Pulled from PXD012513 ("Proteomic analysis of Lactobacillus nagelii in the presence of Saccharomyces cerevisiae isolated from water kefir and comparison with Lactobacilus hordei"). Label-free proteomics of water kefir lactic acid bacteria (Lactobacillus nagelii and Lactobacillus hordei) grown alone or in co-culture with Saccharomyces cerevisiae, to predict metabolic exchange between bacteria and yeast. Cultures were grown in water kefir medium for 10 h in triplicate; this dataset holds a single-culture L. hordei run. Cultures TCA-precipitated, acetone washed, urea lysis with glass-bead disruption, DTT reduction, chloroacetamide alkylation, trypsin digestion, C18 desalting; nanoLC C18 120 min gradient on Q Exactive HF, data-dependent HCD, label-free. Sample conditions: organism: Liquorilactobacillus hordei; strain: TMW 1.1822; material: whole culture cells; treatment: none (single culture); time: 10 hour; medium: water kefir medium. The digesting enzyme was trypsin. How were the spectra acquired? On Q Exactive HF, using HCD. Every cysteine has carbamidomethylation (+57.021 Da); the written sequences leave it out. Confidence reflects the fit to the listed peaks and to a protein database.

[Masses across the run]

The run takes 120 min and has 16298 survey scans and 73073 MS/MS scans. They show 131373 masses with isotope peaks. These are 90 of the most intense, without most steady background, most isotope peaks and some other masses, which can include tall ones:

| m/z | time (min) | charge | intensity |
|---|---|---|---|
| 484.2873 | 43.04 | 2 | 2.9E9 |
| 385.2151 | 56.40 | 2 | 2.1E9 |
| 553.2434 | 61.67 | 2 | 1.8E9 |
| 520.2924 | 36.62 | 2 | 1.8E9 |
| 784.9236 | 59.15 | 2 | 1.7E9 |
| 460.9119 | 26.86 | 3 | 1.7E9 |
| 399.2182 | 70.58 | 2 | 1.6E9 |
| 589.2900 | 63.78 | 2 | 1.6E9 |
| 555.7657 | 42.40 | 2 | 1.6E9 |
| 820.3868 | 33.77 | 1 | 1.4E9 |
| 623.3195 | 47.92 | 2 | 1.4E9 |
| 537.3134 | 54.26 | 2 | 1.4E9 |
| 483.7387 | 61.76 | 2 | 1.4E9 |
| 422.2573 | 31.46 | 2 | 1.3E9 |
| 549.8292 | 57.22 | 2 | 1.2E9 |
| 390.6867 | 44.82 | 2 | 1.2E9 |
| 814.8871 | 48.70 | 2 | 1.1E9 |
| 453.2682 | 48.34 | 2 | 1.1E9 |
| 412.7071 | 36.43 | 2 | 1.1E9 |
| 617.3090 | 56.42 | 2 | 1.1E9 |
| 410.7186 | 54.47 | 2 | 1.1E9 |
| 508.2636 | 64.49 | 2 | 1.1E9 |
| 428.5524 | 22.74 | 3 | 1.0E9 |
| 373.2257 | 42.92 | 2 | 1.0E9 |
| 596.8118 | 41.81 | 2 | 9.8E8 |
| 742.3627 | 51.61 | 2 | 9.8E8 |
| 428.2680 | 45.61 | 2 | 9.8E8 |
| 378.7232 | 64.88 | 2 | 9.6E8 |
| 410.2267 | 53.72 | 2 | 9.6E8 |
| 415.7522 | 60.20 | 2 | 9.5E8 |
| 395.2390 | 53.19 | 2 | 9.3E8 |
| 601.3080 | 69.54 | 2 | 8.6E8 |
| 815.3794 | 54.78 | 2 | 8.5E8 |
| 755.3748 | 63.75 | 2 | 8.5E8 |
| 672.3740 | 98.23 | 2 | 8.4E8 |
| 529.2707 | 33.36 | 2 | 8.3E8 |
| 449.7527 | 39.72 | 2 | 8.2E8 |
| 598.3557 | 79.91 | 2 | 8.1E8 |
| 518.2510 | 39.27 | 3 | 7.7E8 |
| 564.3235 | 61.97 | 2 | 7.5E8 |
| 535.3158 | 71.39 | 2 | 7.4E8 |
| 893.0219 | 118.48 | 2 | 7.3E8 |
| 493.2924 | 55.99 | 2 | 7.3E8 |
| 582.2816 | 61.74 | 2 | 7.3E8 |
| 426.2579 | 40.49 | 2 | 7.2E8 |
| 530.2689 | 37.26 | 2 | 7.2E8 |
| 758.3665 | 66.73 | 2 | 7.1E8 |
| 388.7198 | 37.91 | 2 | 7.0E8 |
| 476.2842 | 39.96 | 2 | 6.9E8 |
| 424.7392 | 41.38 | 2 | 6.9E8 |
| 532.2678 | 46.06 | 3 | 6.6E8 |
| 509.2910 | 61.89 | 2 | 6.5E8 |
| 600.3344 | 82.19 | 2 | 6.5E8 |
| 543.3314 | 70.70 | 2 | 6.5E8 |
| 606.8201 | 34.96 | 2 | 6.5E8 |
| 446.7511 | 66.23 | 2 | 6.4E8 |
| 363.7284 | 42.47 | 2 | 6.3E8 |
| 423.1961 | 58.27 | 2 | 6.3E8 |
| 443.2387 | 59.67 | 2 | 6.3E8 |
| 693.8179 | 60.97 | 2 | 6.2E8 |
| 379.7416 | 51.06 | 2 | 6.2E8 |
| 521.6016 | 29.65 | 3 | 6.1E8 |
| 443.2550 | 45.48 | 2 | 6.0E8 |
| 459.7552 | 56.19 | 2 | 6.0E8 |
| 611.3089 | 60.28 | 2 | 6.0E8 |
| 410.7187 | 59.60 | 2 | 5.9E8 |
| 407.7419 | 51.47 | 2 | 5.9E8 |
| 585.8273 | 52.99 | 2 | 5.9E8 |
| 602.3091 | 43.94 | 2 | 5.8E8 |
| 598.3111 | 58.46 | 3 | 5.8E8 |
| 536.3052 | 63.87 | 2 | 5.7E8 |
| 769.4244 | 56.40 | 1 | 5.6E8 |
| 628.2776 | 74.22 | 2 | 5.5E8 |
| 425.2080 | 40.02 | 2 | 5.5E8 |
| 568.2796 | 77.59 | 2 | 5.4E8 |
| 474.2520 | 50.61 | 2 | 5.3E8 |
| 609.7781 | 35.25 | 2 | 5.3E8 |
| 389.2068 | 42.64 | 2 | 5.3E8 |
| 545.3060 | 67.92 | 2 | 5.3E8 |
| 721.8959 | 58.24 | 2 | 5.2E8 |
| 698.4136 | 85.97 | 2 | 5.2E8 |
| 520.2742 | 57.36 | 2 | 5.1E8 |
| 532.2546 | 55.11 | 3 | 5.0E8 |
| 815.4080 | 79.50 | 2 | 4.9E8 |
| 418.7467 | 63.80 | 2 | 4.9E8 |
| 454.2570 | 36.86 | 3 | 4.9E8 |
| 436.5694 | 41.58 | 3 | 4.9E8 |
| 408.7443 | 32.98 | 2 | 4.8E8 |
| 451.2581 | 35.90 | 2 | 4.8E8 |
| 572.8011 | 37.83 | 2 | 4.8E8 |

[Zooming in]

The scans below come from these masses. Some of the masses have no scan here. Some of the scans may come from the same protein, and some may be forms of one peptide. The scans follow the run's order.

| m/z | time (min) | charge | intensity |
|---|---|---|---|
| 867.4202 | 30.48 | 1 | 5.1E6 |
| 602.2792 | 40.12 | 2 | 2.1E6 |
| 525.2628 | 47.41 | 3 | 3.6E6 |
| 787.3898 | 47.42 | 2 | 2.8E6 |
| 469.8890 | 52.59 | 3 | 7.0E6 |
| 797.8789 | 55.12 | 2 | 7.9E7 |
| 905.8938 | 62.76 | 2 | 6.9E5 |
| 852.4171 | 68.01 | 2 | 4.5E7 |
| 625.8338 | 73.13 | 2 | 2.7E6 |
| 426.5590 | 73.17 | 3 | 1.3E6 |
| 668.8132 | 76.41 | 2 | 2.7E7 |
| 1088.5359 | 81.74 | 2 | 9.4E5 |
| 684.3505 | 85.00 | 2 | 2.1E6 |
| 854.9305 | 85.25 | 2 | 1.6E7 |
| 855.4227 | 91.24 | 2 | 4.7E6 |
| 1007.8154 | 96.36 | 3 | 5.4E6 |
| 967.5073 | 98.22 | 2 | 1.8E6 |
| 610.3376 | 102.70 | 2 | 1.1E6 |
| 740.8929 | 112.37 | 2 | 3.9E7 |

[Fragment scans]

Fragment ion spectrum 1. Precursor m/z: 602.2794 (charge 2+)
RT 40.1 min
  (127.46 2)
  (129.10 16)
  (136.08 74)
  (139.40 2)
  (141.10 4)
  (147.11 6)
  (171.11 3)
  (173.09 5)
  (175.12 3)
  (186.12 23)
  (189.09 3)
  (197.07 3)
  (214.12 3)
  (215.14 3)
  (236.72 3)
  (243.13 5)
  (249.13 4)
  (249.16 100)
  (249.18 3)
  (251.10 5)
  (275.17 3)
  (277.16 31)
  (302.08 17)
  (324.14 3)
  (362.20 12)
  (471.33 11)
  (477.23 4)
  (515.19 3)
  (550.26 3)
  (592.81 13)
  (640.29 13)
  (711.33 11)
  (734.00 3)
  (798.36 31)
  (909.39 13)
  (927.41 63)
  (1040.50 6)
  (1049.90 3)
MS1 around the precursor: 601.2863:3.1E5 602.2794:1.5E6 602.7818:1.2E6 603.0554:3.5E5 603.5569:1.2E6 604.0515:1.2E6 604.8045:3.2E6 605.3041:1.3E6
Leading candidate: YLESAYDSQK, 99%
Fragment matches:
129.10,y1-H2O
136.08,imm(Y)
147.11,y1
215.14,internal LE-CO
243.13,internal LE
249.16,a2
275.17,y2
277.16,b2
362.20,y3
477.23,y4
640.29,y5
711.33,y6
798.36,y7
909.39,y8-H2O
927.41,y8
1040.50,y9

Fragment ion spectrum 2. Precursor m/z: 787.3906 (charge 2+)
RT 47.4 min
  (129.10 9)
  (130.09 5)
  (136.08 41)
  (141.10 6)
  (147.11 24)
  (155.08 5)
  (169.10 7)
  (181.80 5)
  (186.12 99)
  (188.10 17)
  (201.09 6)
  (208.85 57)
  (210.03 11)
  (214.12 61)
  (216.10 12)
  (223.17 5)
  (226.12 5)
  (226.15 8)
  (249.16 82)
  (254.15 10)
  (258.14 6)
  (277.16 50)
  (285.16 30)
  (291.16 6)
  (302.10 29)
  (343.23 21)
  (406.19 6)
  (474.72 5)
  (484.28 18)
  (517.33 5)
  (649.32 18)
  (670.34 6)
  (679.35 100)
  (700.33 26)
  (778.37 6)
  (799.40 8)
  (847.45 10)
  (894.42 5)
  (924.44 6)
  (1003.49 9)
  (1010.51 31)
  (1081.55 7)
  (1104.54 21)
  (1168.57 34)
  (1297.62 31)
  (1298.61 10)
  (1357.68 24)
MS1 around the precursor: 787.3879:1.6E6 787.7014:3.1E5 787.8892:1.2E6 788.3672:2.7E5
Compared with scan 1, this peptide measures about 370.22 Da heavier. The peaks in common include scan 1's b2 and y1. Moved by the same mass: that scan's y4 to 847.45 (y7 here), y5 to 1010.51 (y8 here), y6 to 1081.55 (y9 here), y7 to 1168.57 (y10 here), y8 to 1297.62 (y11 here).
Leading candidate: YLESAYDSQKLEK, 99%
Fragment matches:
129.10,y1-H2O
130.09,y1-NH3
136.08,imm(Y)
147.11,y1
249.16,a2
258.14,y2-H2O
277.16,b2
406.19,b3
517.33,y4
649.32,y11++
847.45,y7
1010.51,y8
1081.55,y9
1168.57,y10
1297.62,y11

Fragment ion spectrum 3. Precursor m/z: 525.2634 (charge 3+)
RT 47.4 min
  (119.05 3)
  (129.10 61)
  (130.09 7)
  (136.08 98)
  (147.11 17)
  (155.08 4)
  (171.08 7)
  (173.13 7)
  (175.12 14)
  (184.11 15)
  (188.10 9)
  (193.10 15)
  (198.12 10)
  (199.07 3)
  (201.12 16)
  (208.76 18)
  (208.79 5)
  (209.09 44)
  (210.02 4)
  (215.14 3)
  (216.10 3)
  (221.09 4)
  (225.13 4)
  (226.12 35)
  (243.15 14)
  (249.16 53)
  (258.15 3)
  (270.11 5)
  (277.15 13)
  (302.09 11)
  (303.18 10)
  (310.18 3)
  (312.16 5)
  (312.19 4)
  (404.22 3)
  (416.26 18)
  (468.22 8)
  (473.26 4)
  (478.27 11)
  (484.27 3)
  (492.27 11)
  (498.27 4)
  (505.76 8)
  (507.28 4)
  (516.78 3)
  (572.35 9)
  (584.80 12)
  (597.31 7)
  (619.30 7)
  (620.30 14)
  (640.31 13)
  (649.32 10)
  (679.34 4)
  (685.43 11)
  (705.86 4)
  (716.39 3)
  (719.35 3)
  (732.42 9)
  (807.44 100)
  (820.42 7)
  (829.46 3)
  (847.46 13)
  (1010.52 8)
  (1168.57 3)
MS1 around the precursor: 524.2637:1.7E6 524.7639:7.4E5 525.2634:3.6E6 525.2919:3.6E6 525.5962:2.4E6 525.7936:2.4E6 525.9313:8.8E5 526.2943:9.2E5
Same neutral mass as scan 2, at another charge and at about the same time. The peaks in common include that scan's b2, y1, y7, y8, y10 and y11++.
Leading candidate: YLESAYDSQKLEK, 99%
Fragment matches:
129.10,y1-H2O
130.09,y1-NH3
136.08,imm(Y)
147.11,y1
249.16,a2
258.15,y2-H2O
277.15,b2
505.76,y8++
584.80,y10++
640.31,y11-H2O++
649.32,y11++
705.86,y12++
732.42,y6
829.46,y7-H2O
847.46,y7
1010.52,y8
1168.57,y10

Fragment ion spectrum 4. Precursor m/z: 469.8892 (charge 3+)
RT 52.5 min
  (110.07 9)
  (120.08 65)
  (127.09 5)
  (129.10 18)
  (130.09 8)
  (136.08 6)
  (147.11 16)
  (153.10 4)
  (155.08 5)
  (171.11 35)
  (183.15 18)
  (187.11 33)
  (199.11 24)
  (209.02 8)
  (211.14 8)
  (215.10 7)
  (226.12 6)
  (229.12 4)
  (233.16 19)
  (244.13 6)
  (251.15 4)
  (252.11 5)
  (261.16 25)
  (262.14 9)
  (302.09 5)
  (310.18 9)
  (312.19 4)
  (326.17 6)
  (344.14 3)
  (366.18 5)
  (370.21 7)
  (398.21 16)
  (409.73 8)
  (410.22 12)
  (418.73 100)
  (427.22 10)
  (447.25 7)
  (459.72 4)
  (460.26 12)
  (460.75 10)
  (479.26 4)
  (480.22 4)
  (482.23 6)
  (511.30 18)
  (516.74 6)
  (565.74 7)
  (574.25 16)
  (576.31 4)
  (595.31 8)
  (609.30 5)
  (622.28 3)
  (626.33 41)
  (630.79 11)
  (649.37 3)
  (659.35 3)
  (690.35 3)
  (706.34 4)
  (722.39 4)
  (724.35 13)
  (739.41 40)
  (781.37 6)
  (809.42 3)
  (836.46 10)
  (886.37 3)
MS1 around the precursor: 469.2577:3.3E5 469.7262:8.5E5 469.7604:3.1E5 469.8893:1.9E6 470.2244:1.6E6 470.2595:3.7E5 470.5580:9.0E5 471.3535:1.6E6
Leading candidate: FLDNHNEYLDK, 99%
Fragment matches:
110.07,imm(H)
120.08,imm(F)
129.10,y1-H2O
130.09,y1-NH3
136.08,imm(Y)
147.11,y1
233.16,a2
244.13,y2-H2O
261.16,b2
262.14,y2
459.72,y7++
480.22,internal LDNH
516.74,y8++
565.74,y9-NH3++
574.25,y9++
630.79,y10++
781.37,y6
Likely interfering peptide: DVELGDYK (2+), giving b2 215.10, y2 310.18, b3 344.14, y4 482.23, y5 595.31, y6 724.35

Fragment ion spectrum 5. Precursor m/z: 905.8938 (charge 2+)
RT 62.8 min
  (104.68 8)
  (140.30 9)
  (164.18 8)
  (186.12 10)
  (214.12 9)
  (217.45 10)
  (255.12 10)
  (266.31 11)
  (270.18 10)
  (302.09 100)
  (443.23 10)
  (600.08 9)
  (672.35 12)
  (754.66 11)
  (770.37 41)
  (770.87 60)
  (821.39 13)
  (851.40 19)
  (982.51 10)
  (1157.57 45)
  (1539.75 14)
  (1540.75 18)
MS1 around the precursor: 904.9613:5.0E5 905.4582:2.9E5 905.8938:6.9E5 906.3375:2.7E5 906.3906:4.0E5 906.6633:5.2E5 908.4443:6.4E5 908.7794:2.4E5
Leading candidate: unidentified

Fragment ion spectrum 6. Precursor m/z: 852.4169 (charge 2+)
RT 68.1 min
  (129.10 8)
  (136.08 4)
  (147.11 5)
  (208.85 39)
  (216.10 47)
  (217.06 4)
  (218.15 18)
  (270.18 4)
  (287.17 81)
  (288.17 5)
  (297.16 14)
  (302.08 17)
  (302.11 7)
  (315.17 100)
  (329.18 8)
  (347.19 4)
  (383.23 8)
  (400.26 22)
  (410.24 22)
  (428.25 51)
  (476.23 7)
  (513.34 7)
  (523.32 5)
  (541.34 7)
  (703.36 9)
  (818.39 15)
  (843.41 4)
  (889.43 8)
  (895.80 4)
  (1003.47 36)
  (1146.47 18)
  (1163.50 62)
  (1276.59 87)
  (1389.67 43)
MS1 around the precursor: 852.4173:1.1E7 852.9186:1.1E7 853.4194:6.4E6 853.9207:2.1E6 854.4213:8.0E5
Leading candidate: TGGVILCNADNLEEAK, 99%
Fragment matches:
129.10,y1-H2O
147.11,y1
216.10,b3
218.15,y2
270.18,internal GVI
287.17,a4
297.16,b4-H2O
315.17,b4
329.18,y3-H2O
347.19,y3
400.26,a5
410.24,b5-H2O
428.25,b5
476.23,y4
513.34,a6
523.32,b6-H2O
541.34,b6
703.36,y6
818.39,y7
843.41,precursor-H2O++
889.43,y8
1003.47,y9
1146.47,y10-NH3
1163.50,y10
1276.59,y11
1389.67,y12

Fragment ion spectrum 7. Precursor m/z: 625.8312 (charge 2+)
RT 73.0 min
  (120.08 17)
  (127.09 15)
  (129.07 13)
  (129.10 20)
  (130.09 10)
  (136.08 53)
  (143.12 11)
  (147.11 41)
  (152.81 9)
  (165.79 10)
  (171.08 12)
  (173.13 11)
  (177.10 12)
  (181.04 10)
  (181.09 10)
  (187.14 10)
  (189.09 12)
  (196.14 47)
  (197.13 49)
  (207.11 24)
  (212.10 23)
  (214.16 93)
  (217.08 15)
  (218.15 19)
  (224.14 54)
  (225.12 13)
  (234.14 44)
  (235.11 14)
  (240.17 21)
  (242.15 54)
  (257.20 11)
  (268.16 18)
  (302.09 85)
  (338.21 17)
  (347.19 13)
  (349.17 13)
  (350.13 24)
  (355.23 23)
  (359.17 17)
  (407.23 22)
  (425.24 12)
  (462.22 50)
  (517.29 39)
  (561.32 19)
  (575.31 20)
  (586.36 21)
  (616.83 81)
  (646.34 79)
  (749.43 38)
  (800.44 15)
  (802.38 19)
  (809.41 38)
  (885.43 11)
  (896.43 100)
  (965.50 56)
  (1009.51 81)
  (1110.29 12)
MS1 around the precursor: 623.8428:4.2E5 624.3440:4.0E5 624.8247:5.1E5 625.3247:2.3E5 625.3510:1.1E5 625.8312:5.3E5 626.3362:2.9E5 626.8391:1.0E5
Leading candidate: QLISYAIDEAK, 90%
Fragment matches:
129.10,y1-H2O
130.09,y1-NH3
136.08,imm(Y)
147.11,y1
207.11,internal YA-CO
214.16,a2
218.15,y2
224.14,b2-H2O
225.12,b2-NH3
235.11,internal YA
242.15,b2
338.21,b3-NH3
347.19,y3
355.23,b3
425.24,b4-NH3
462.22,y4
575.31,y5
616.83,precursor-H2O++
646.34,y6
809.41,y7
896.43,y8
1009.51,y9

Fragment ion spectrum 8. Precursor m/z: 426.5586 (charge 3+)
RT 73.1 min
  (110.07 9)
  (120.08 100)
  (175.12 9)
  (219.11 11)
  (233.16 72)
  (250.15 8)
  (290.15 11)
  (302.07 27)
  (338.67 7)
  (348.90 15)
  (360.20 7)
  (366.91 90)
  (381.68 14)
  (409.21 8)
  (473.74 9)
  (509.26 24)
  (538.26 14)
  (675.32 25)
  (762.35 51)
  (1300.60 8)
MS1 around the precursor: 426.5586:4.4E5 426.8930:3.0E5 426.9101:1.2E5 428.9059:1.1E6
Leading candidate: LFAAISHEFSR, 99%
Fragment matches:
110.07,imm(H)
120.08,imm(F)
175.12,y1
219.11,internal FA
233.16,a2
290.15,internal FAA
381.68,y6++
409.21,y3
473.74,y8++
509.26,y9++
538.26,y4
675.32,y5
762.35,y6

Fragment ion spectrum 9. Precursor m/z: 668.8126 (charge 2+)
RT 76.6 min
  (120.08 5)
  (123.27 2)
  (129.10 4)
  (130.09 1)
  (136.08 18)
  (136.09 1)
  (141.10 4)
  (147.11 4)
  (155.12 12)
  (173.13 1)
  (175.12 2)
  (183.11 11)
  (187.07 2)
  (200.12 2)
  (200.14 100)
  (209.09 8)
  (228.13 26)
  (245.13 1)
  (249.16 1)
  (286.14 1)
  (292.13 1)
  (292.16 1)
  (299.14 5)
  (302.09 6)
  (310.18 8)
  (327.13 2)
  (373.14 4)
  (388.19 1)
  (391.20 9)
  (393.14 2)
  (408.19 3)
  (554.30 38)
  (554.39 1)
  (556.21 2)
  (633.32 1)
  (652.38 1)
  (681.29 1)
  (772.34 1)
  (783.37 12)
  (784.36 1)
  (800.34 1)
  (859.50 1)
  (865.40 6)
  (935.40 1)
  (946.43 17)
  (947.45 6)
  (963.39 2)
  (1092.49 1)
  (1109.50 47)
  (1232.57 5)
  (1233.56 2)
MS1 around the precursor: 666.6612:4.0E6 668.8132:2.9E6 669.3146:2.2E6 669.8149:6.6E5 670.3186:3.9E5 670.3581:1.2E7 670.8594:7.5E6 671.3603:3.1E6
Leading candidate: NIYYNDPFYK, 99%
Fragment matches:
120.08,imm(F)
129.10,y1-H2O
130.09,y1-NH3
136.08,imm(Y)
147.11,y1
200.14,a2
228.13,b2
245.13,internal PF
292.16,y2-H2O
299.14,internal YY-CO
310.18,y2
327.13,internal YY
391.20,b3
393.14,internal YND
408.19,internal PFY
554.30,y4
783.37,y6
946.43,y7
1109.50,y8

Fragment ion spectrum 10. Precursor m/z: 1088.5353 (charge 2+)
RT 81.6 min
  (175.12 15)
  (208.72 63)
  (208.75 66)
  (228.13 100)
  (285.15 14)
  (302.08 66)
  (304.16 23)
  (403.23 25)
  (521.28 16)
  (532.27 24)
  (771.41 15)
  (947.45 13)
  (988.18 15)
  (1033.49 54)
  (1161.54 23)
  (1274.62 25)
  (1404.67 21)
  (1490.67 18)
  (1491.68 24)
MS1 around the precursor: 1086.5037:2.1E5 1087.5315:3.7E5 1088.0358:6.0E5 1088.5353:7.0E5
Leading candidate: LNIGSAQSELQSDDALEVER isolated at M+2, 99%
Fragment matches:
175.12,y1
228.13,b2
285.15,internal NIG
304.16,y2
403.23,y3
532.27,y4
771.41,b8
1033.49,y9
1161.54,y10
1274.62,y11
1490.67,y13
1491.68,y13 iso1

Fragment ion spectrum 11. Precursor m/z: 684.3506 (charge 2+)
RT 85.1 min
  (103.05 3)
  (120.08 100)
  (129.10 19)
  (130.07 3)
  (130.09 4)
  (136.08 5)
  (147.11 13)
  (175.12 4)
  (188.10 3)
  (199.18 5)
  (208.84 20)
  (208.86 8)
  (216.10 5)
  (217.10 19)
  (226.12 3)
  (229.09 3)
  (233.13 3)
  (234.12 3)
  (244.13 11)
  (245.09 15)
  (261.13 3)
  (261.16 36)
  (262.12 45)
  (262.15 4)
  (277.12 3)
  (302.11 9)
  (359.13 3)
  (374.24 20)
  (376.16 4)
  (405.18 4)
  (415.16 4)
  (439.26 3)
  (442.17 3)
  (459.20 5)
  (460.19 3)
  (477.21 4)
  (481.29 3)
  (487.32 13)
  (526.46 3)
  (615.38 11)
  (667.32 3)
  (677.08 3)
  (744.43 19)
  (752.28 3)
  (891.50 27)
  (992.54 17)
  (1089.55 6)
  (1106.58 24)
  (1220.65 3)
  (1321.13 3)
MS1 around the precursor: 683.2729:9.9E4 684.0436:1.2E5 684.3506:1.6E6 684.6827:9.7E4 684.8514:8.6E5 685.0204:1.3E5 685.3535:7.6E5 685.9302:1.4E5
Leading candidate: FNNTFEQLINK, 99%
Fragment matches:
120.08,imm(F)
129.10,y1-H2O
130.09,y1-NH3
147.11,y1
188.10,internal NT-CO
216.10,internal NT
229.09,internal NN
234.12,a2
244.13,y2-NH3
245.09,b2-NH3
261.16,y2
262.12,b2
277.12,internal FE
359.13,b3-NH3
374.24,y3
376.16,b3
405.18,internal FEQ
459.20,b4-H2O
460.19,b4-NH3
477.21,b4
487.32,y4
615.38,y5
744.43,y6
891.50,y7
992.54,y8
1089.55,b9-H2O
1106.58,y9

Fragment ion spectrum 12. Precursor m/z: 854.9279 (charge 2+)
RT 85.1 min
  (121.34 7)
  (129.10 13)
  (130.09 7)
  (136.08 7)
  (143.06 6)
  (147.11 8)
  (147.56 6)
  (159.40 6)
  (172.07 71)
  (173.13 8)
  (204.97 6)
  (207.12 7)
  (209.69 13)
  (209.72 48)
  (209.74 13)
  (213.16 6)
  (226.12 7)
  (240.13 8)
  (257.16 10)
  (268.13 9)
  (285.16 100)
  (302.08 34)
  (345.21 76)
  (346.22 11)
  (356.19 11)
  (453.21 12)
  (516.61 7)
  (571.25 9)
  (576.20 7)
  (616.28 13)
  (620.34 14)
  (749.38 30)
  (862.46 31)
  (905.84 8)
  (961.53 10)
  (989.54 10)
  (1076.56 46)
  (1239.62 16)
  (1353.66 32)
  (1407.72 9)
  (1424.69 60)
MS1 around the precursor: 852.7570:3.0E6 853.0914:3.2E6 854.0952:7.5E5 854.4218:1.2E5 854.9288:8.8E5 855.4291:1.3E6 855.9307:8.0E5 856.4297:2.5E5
Leading candidate: NGIANYDVIEFQPTK, 99%
Fragment matches:
129.10,y1-H2O
130.09,y1-NH3
136.08,imm(Y)
147.11,y1
172.07,b2
226.12,internal QP
257.16,a3
268.13,b3-NH3
285.16,b3
345.21,y3
356.19,b4
453.21,b5-NH3
616.28,b6-NH3
620.34,y5
749.38,y6
862.46,y7
961.53,y8
1076.56,y9
1239.62,y10
1353.66,y11
1424.69,y12

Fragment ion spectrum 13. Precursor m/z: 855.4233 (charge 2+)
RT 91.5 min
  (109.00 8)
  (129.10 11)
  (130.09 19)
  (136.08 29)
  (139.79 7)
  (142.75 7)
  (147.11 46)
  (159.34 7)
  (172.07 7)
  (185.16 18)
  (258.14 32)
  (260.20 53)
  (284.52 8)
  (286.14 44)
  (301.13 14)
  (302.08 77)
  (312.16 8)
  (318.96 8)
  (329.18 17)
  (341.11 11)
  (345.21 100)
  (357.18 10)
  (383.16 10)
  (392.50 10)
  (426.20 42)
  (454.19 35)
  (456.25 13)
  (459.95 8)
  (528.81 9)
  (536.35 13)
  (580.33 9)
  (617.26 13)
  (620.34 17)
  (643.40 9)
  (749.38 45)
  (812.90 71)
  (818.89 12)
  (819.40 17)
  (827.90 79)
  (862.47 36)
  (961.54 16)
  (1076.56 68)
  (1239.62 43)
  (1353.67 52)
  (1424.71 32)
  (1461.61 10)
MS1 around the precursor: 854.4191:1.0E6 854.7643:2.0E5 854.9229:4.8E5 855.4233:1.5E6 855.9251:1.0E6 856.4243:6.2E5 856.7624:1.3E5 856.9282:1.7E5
Compared with scan 12, the neutral mass is about 0.99 Da heavier. Recurring here: scan 12's y5, y6, y7, y8, y9, y10, y11 and y12. Moved by the same mass: that scan's b3 to 286.14, b4 to 357.18.
Leading candidate: N[Deamidated]GIANYDVIEFQPTK, 90%
Fragment matches:
129.10,y1-H2O
130.09,y1-NH3
136.08,imm(Y)
147.11,y1
258.14,a3
286.14,b3
329.18,a4
345.21,y3
357.18,b4
454.19,b5-NH3
456.25,y4-NH3
617.26,b6-NH3
620.34,y5
749.38,y6
862.47,y7
961.54,y8
1076.56,y9
1239.62,y10
1353.67,y11
1424.71,y12

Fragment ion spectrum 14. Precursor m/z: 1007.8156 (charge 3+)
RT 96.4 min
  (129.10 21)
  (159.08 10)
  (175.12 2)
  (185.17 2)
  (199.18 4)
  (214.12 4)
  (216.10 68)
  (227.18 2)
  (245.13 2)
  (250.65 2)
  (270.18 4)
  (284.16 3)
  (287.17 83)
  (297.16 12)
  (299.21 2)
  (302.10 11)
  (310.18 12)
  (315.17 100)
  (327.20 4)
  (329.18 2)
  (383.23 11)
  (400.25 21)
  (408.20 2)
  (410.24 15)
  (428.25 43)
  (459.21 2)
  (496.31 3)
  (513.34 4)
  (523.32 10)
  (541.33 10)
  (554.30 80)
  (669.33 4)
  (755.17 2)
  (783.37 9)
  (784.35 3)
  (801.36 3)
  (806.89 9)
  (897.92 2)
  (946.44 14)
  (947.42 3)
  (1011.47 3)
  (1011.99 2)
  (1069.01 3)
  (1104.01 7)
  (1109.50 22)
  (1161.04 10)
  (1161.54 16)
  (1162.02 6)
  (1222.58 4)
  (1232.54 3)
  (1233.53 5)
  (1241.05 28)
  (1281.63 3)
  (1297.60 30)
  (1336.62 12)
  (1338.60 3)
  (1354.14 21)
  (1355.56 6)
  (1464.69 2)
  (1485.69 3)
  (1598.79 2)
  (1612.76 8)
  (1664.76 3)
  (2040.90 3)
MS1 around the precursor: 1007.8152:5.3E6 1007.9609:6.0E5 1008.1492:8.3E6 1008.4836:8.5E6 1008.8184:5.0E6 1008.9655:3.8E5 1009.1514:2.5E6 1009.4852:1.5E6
Relative to scan 6, the neutral mass is about 1317.61 Da heavier. Shared peaks include that scan's b3, b4, b5 and b6.
Leading candidate: TGGVILCNADNLEEAKNIYYNDPFYK, 99%
Fragment matches:
129.10,y1-H2O
159.08,b2
199.18,internal IL-CO
214.12,internal GGV
216.10,b3
227.18,internal IL
245.13,internal PF
270.18,internal GVI
287.17,a4
297.16,b4-H2O
310.18,y2
315.17,b4
327.20,internal GGVI
329.18,internal EAK
400.25,a5
410.24,b5-H2O
428.25,b5
513.34,a6
523.32,b6-H2O
541.33,b6
554.30,y4
669.33,y5
783.37,y6
946.44,y7
1104.01,y18++
1109.50,y8
1161.04,y19++
1161.54,y19++ iso1
1222.58,y9
1232.54,y20-NH3++
1241.05,y20++
1297.60,y21++
1336.62,y10
1354.14,y22++

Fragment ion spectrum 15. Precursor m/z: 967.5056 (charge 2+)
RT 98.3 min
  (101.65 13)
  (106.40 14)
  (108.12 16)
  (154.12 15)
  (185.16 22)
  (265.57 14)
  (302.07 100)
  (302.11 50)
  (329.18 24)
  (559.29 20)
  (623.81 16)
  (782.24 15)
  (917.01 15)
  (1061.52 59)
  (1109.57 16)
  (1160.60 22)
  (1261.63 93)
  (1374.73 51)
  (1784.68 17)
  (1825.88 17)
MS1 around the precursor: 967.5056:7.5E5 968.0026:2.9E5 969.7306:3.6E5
Leading candidate: MVTNLITVTNNDIDTLR isolated at M+1, 90%
Fragment matches:
329.18,internal TNL
559.29,b5
1061.52,y9
1160.60,y10
1261.63,y11
1374.73,y12

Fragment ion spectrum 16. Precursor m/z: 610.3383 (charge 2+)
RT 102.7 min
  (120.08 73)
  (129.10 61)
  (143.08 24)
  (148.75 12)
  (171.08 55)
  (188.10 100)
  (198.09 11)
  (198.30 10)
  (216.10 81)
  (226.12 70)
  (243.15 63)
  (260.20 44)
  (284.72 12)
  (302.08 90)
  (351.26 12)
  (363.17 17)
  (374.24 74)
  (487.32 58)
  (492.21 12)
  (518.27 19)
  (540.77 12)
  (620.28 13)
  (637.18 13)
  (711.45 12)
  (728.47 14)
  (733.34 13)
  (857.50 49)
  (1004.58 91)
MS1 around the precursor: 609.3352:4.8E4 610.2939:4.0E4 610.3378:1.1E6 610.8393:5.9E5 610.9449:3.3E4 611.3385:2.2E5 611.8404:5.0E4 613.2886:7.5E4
Leading candidate: NTFEQLINKI, 99%
Fragment matches:
120.08,imm(F)
188.10,a2
198.09,b2-H2O
216.10,b2
243.15,internal NK
260.20,y2
363.17,b3
374.24,y3
487.32,y4
492.21,b4
518.27,internal FEQL
711.45,y6-NH3
728.47,y6
1004.58,y8

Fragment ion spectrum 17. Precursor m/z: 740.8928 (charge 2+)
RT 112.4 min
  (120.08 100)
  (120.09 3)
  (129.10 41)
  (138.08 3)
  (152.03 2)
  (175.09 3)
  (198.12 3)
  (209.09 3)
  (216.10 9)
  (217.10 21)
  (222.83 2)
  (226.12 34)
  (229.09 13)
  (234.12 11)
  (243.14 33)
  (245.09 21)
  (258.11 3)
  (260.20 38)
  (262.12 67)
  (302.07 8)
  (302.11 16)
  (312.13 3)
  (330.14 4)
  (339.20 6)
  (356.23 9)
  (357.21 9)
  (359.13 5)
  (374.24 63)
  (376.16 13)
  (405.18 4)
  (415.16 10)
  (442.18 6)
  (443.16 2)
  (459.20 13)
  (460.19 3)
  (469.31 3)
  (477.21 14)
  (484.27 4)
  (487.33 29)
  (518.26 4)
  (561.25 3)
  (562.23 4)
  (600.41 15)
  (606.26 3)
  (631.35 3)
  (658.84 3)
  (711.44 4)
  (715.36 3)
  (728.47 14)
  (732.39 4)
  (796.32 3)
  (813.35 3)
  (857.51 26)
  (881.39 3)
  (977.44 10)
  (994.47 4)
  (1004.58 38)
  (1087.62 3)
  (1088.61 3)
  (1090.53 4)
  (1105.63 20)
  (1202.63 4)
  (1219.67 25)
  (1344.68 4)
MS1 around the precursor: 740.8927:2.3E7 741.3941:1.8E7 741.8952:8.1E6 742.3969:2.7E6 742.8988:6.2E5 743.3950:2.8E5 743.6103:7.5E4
Compared with scan 11, the neutral mass is about 113.08 Da heavier. The peaks in common include scan 11's b2, b3 and b4. Shifted by that mass: that scan's y1 to 260.20 (y2 here), y2 to 374.24 (y3 here), y3 to 487.33 (y4 here), y4 to 600.41 (y5 here), y5 to 728.47 (y6 here).
Leading candidate: FNNTFEQLINKI, 99%
Fragment matches:
120.08,imm(F)
216.10,internal NT
229.09,internal NN
234.12,a2
243.14,internal NK
245.09,b2-NH3
258.11,internal EQ
260.20,y2
262.12,b2
312.13,internal NNT-H2O
330.14,internal NNT
356.23,y6-NH3++
357.21,y3-NH3
359.13,b3-NH3
374.24,y3
376.16,b3
405.18,internal FEQ
459.20,b4-H2O
460.19,b4-NH3
469.31,y4-H2O
477.21,b4
487.33,y4
518.26,internal FEQL
600.41,y5
606.26,b5-H2O
658.84,y11-NH3++
711.44,y6-NH3
728.47,y6
732.39,precursor-NH3++
857.51,y7
881.39,b7
977.44,b8-NH3
994.47,b8
1004.58,y8
1087.62,y9-H2O
1088.61,y9-NH3
1090.53,b9-NH3
1105.63,y9
1202.63,y10-NH3
1219.67,y10

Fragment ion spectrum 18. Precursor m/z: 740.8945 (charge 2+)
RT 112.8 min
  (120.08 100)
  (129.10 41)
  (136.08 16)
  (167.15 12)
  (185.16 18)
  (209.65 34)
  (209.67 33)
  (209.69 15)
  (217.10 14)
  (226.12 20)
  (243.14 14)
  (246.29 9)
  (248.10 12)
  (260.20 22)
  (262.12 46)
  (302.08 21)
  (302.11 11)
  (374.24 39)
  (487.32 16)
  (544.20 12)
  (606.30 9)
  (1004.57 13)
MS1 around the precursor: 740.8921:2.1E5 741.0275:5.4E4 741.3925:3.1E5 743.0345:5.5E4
The same precursor as scan 17 and at about the same time. Recurring here: scan 17's b2, y2, y3, y4 and y8.
Leading candidate: FNNTFEQLINKI, 90%
Fragment matches:
120.08,imm(F)
243.14,internal NK
260.20,y2
262.12,b2
374.24,y3
487.32,y4
1004.57,y8

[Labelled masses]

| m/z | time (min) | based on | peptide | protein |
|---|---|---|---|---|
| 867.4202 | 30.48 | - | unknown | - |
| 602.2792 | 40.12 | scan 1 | YLESAYDSQK | GNAT family N-acetyltransferase (A0A3S6QNY7) |
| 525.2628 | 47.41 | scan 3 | YLESAYDSQKLEK | GNAT family N-acetyltransferase (A0A3S6QNY7) |
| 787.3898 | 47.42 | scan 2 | YLESAYDSQKLEK | GNAT family N-acetyltransferase (A0A3S6QNY7) |
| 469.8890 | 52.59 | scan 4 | FLDNHNEYLDK | GTP cyclohydrolase (A0A3Q8CXJ0) |
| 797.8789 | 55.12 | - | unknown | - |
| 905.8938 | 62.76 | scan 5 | unknown | - |
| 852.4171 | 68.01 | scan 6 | TGGVILCNADNLEEAK | GTP cyclohydrolase (A0A3Q8CXJ0) |
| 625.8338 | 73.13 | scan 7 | QLISYAIDEAK | GNAT family N-acetyltransferase (A0A3S6QNY7) |
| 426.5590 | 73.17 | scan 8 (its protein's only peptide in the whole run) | LFAAISHEFSR | TetR family transcriptional regulator (A0A3S6QVR8) (rests on one peptide) |
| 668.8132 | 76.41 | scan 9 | NIYYNDPFYK | GTP cyclohydrolase (A0A3Q8CXJ0) |
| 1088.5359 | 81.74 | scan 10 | LNIGSAQSELQSDDALEVER isolated at M+2 | GNAT family N-acetyltransferase (A0A3S6QNY7) |
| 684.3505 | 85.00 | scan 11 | FNNTFEQLINK | GTP cyclohydrolase (A0A3Q8CXJ0) |
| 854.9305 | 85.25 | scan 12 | NGIANYDVIEFQPTK | GTP cyclohydrolase (A0A3Q8CXJ0) |
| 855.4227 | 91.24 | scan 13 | N[Deamidated]GIANYDVIEFQPTK | GTP cyclohydrolase (A0A3Q8CXJ0) |
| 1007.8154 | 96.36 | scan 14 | TGGVILCNADNLEEAKNIYYNDPFYK | GTP cyclohydrolase (A0A3Q8CXJ0) |
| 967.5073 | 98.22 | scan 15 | MVTNLITVTNNDIDTLR isolated at M+1 | GNAT family N-acetyltransferase (A0A3S6QNY7) |
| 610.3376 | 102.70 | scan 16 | NTFEQLINKI | GTP cyclohydrolase (A0A3Q8CXJ0) |
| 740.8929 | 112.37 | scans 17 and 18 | FNNTFEQLINKI | GTP cyclohydrolase (A0A3Q8CXJ0) |

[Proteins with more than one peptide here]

- Scans 1, 2, 3, 7, 10 and 15: 5 peptides of GNAT family N-acetyltransferase (BSQ49_05640, A0A3S6QNY7, Liquorilactobacillus hordei). These scans cover residues 1-17, 40-52, 76-95 and 110-120 of its 172 residues.
- Scans 4, 6, 9, 11, 12, 13, 14, 16, 17 and 18: 8 peptides of GTP cyclohydrolase (BSQ49_05915, A0A3Q8CXJ0, Liquorilactobacillus hordei). These scans cover residues 18-28 and 45-97 of its 97 residues.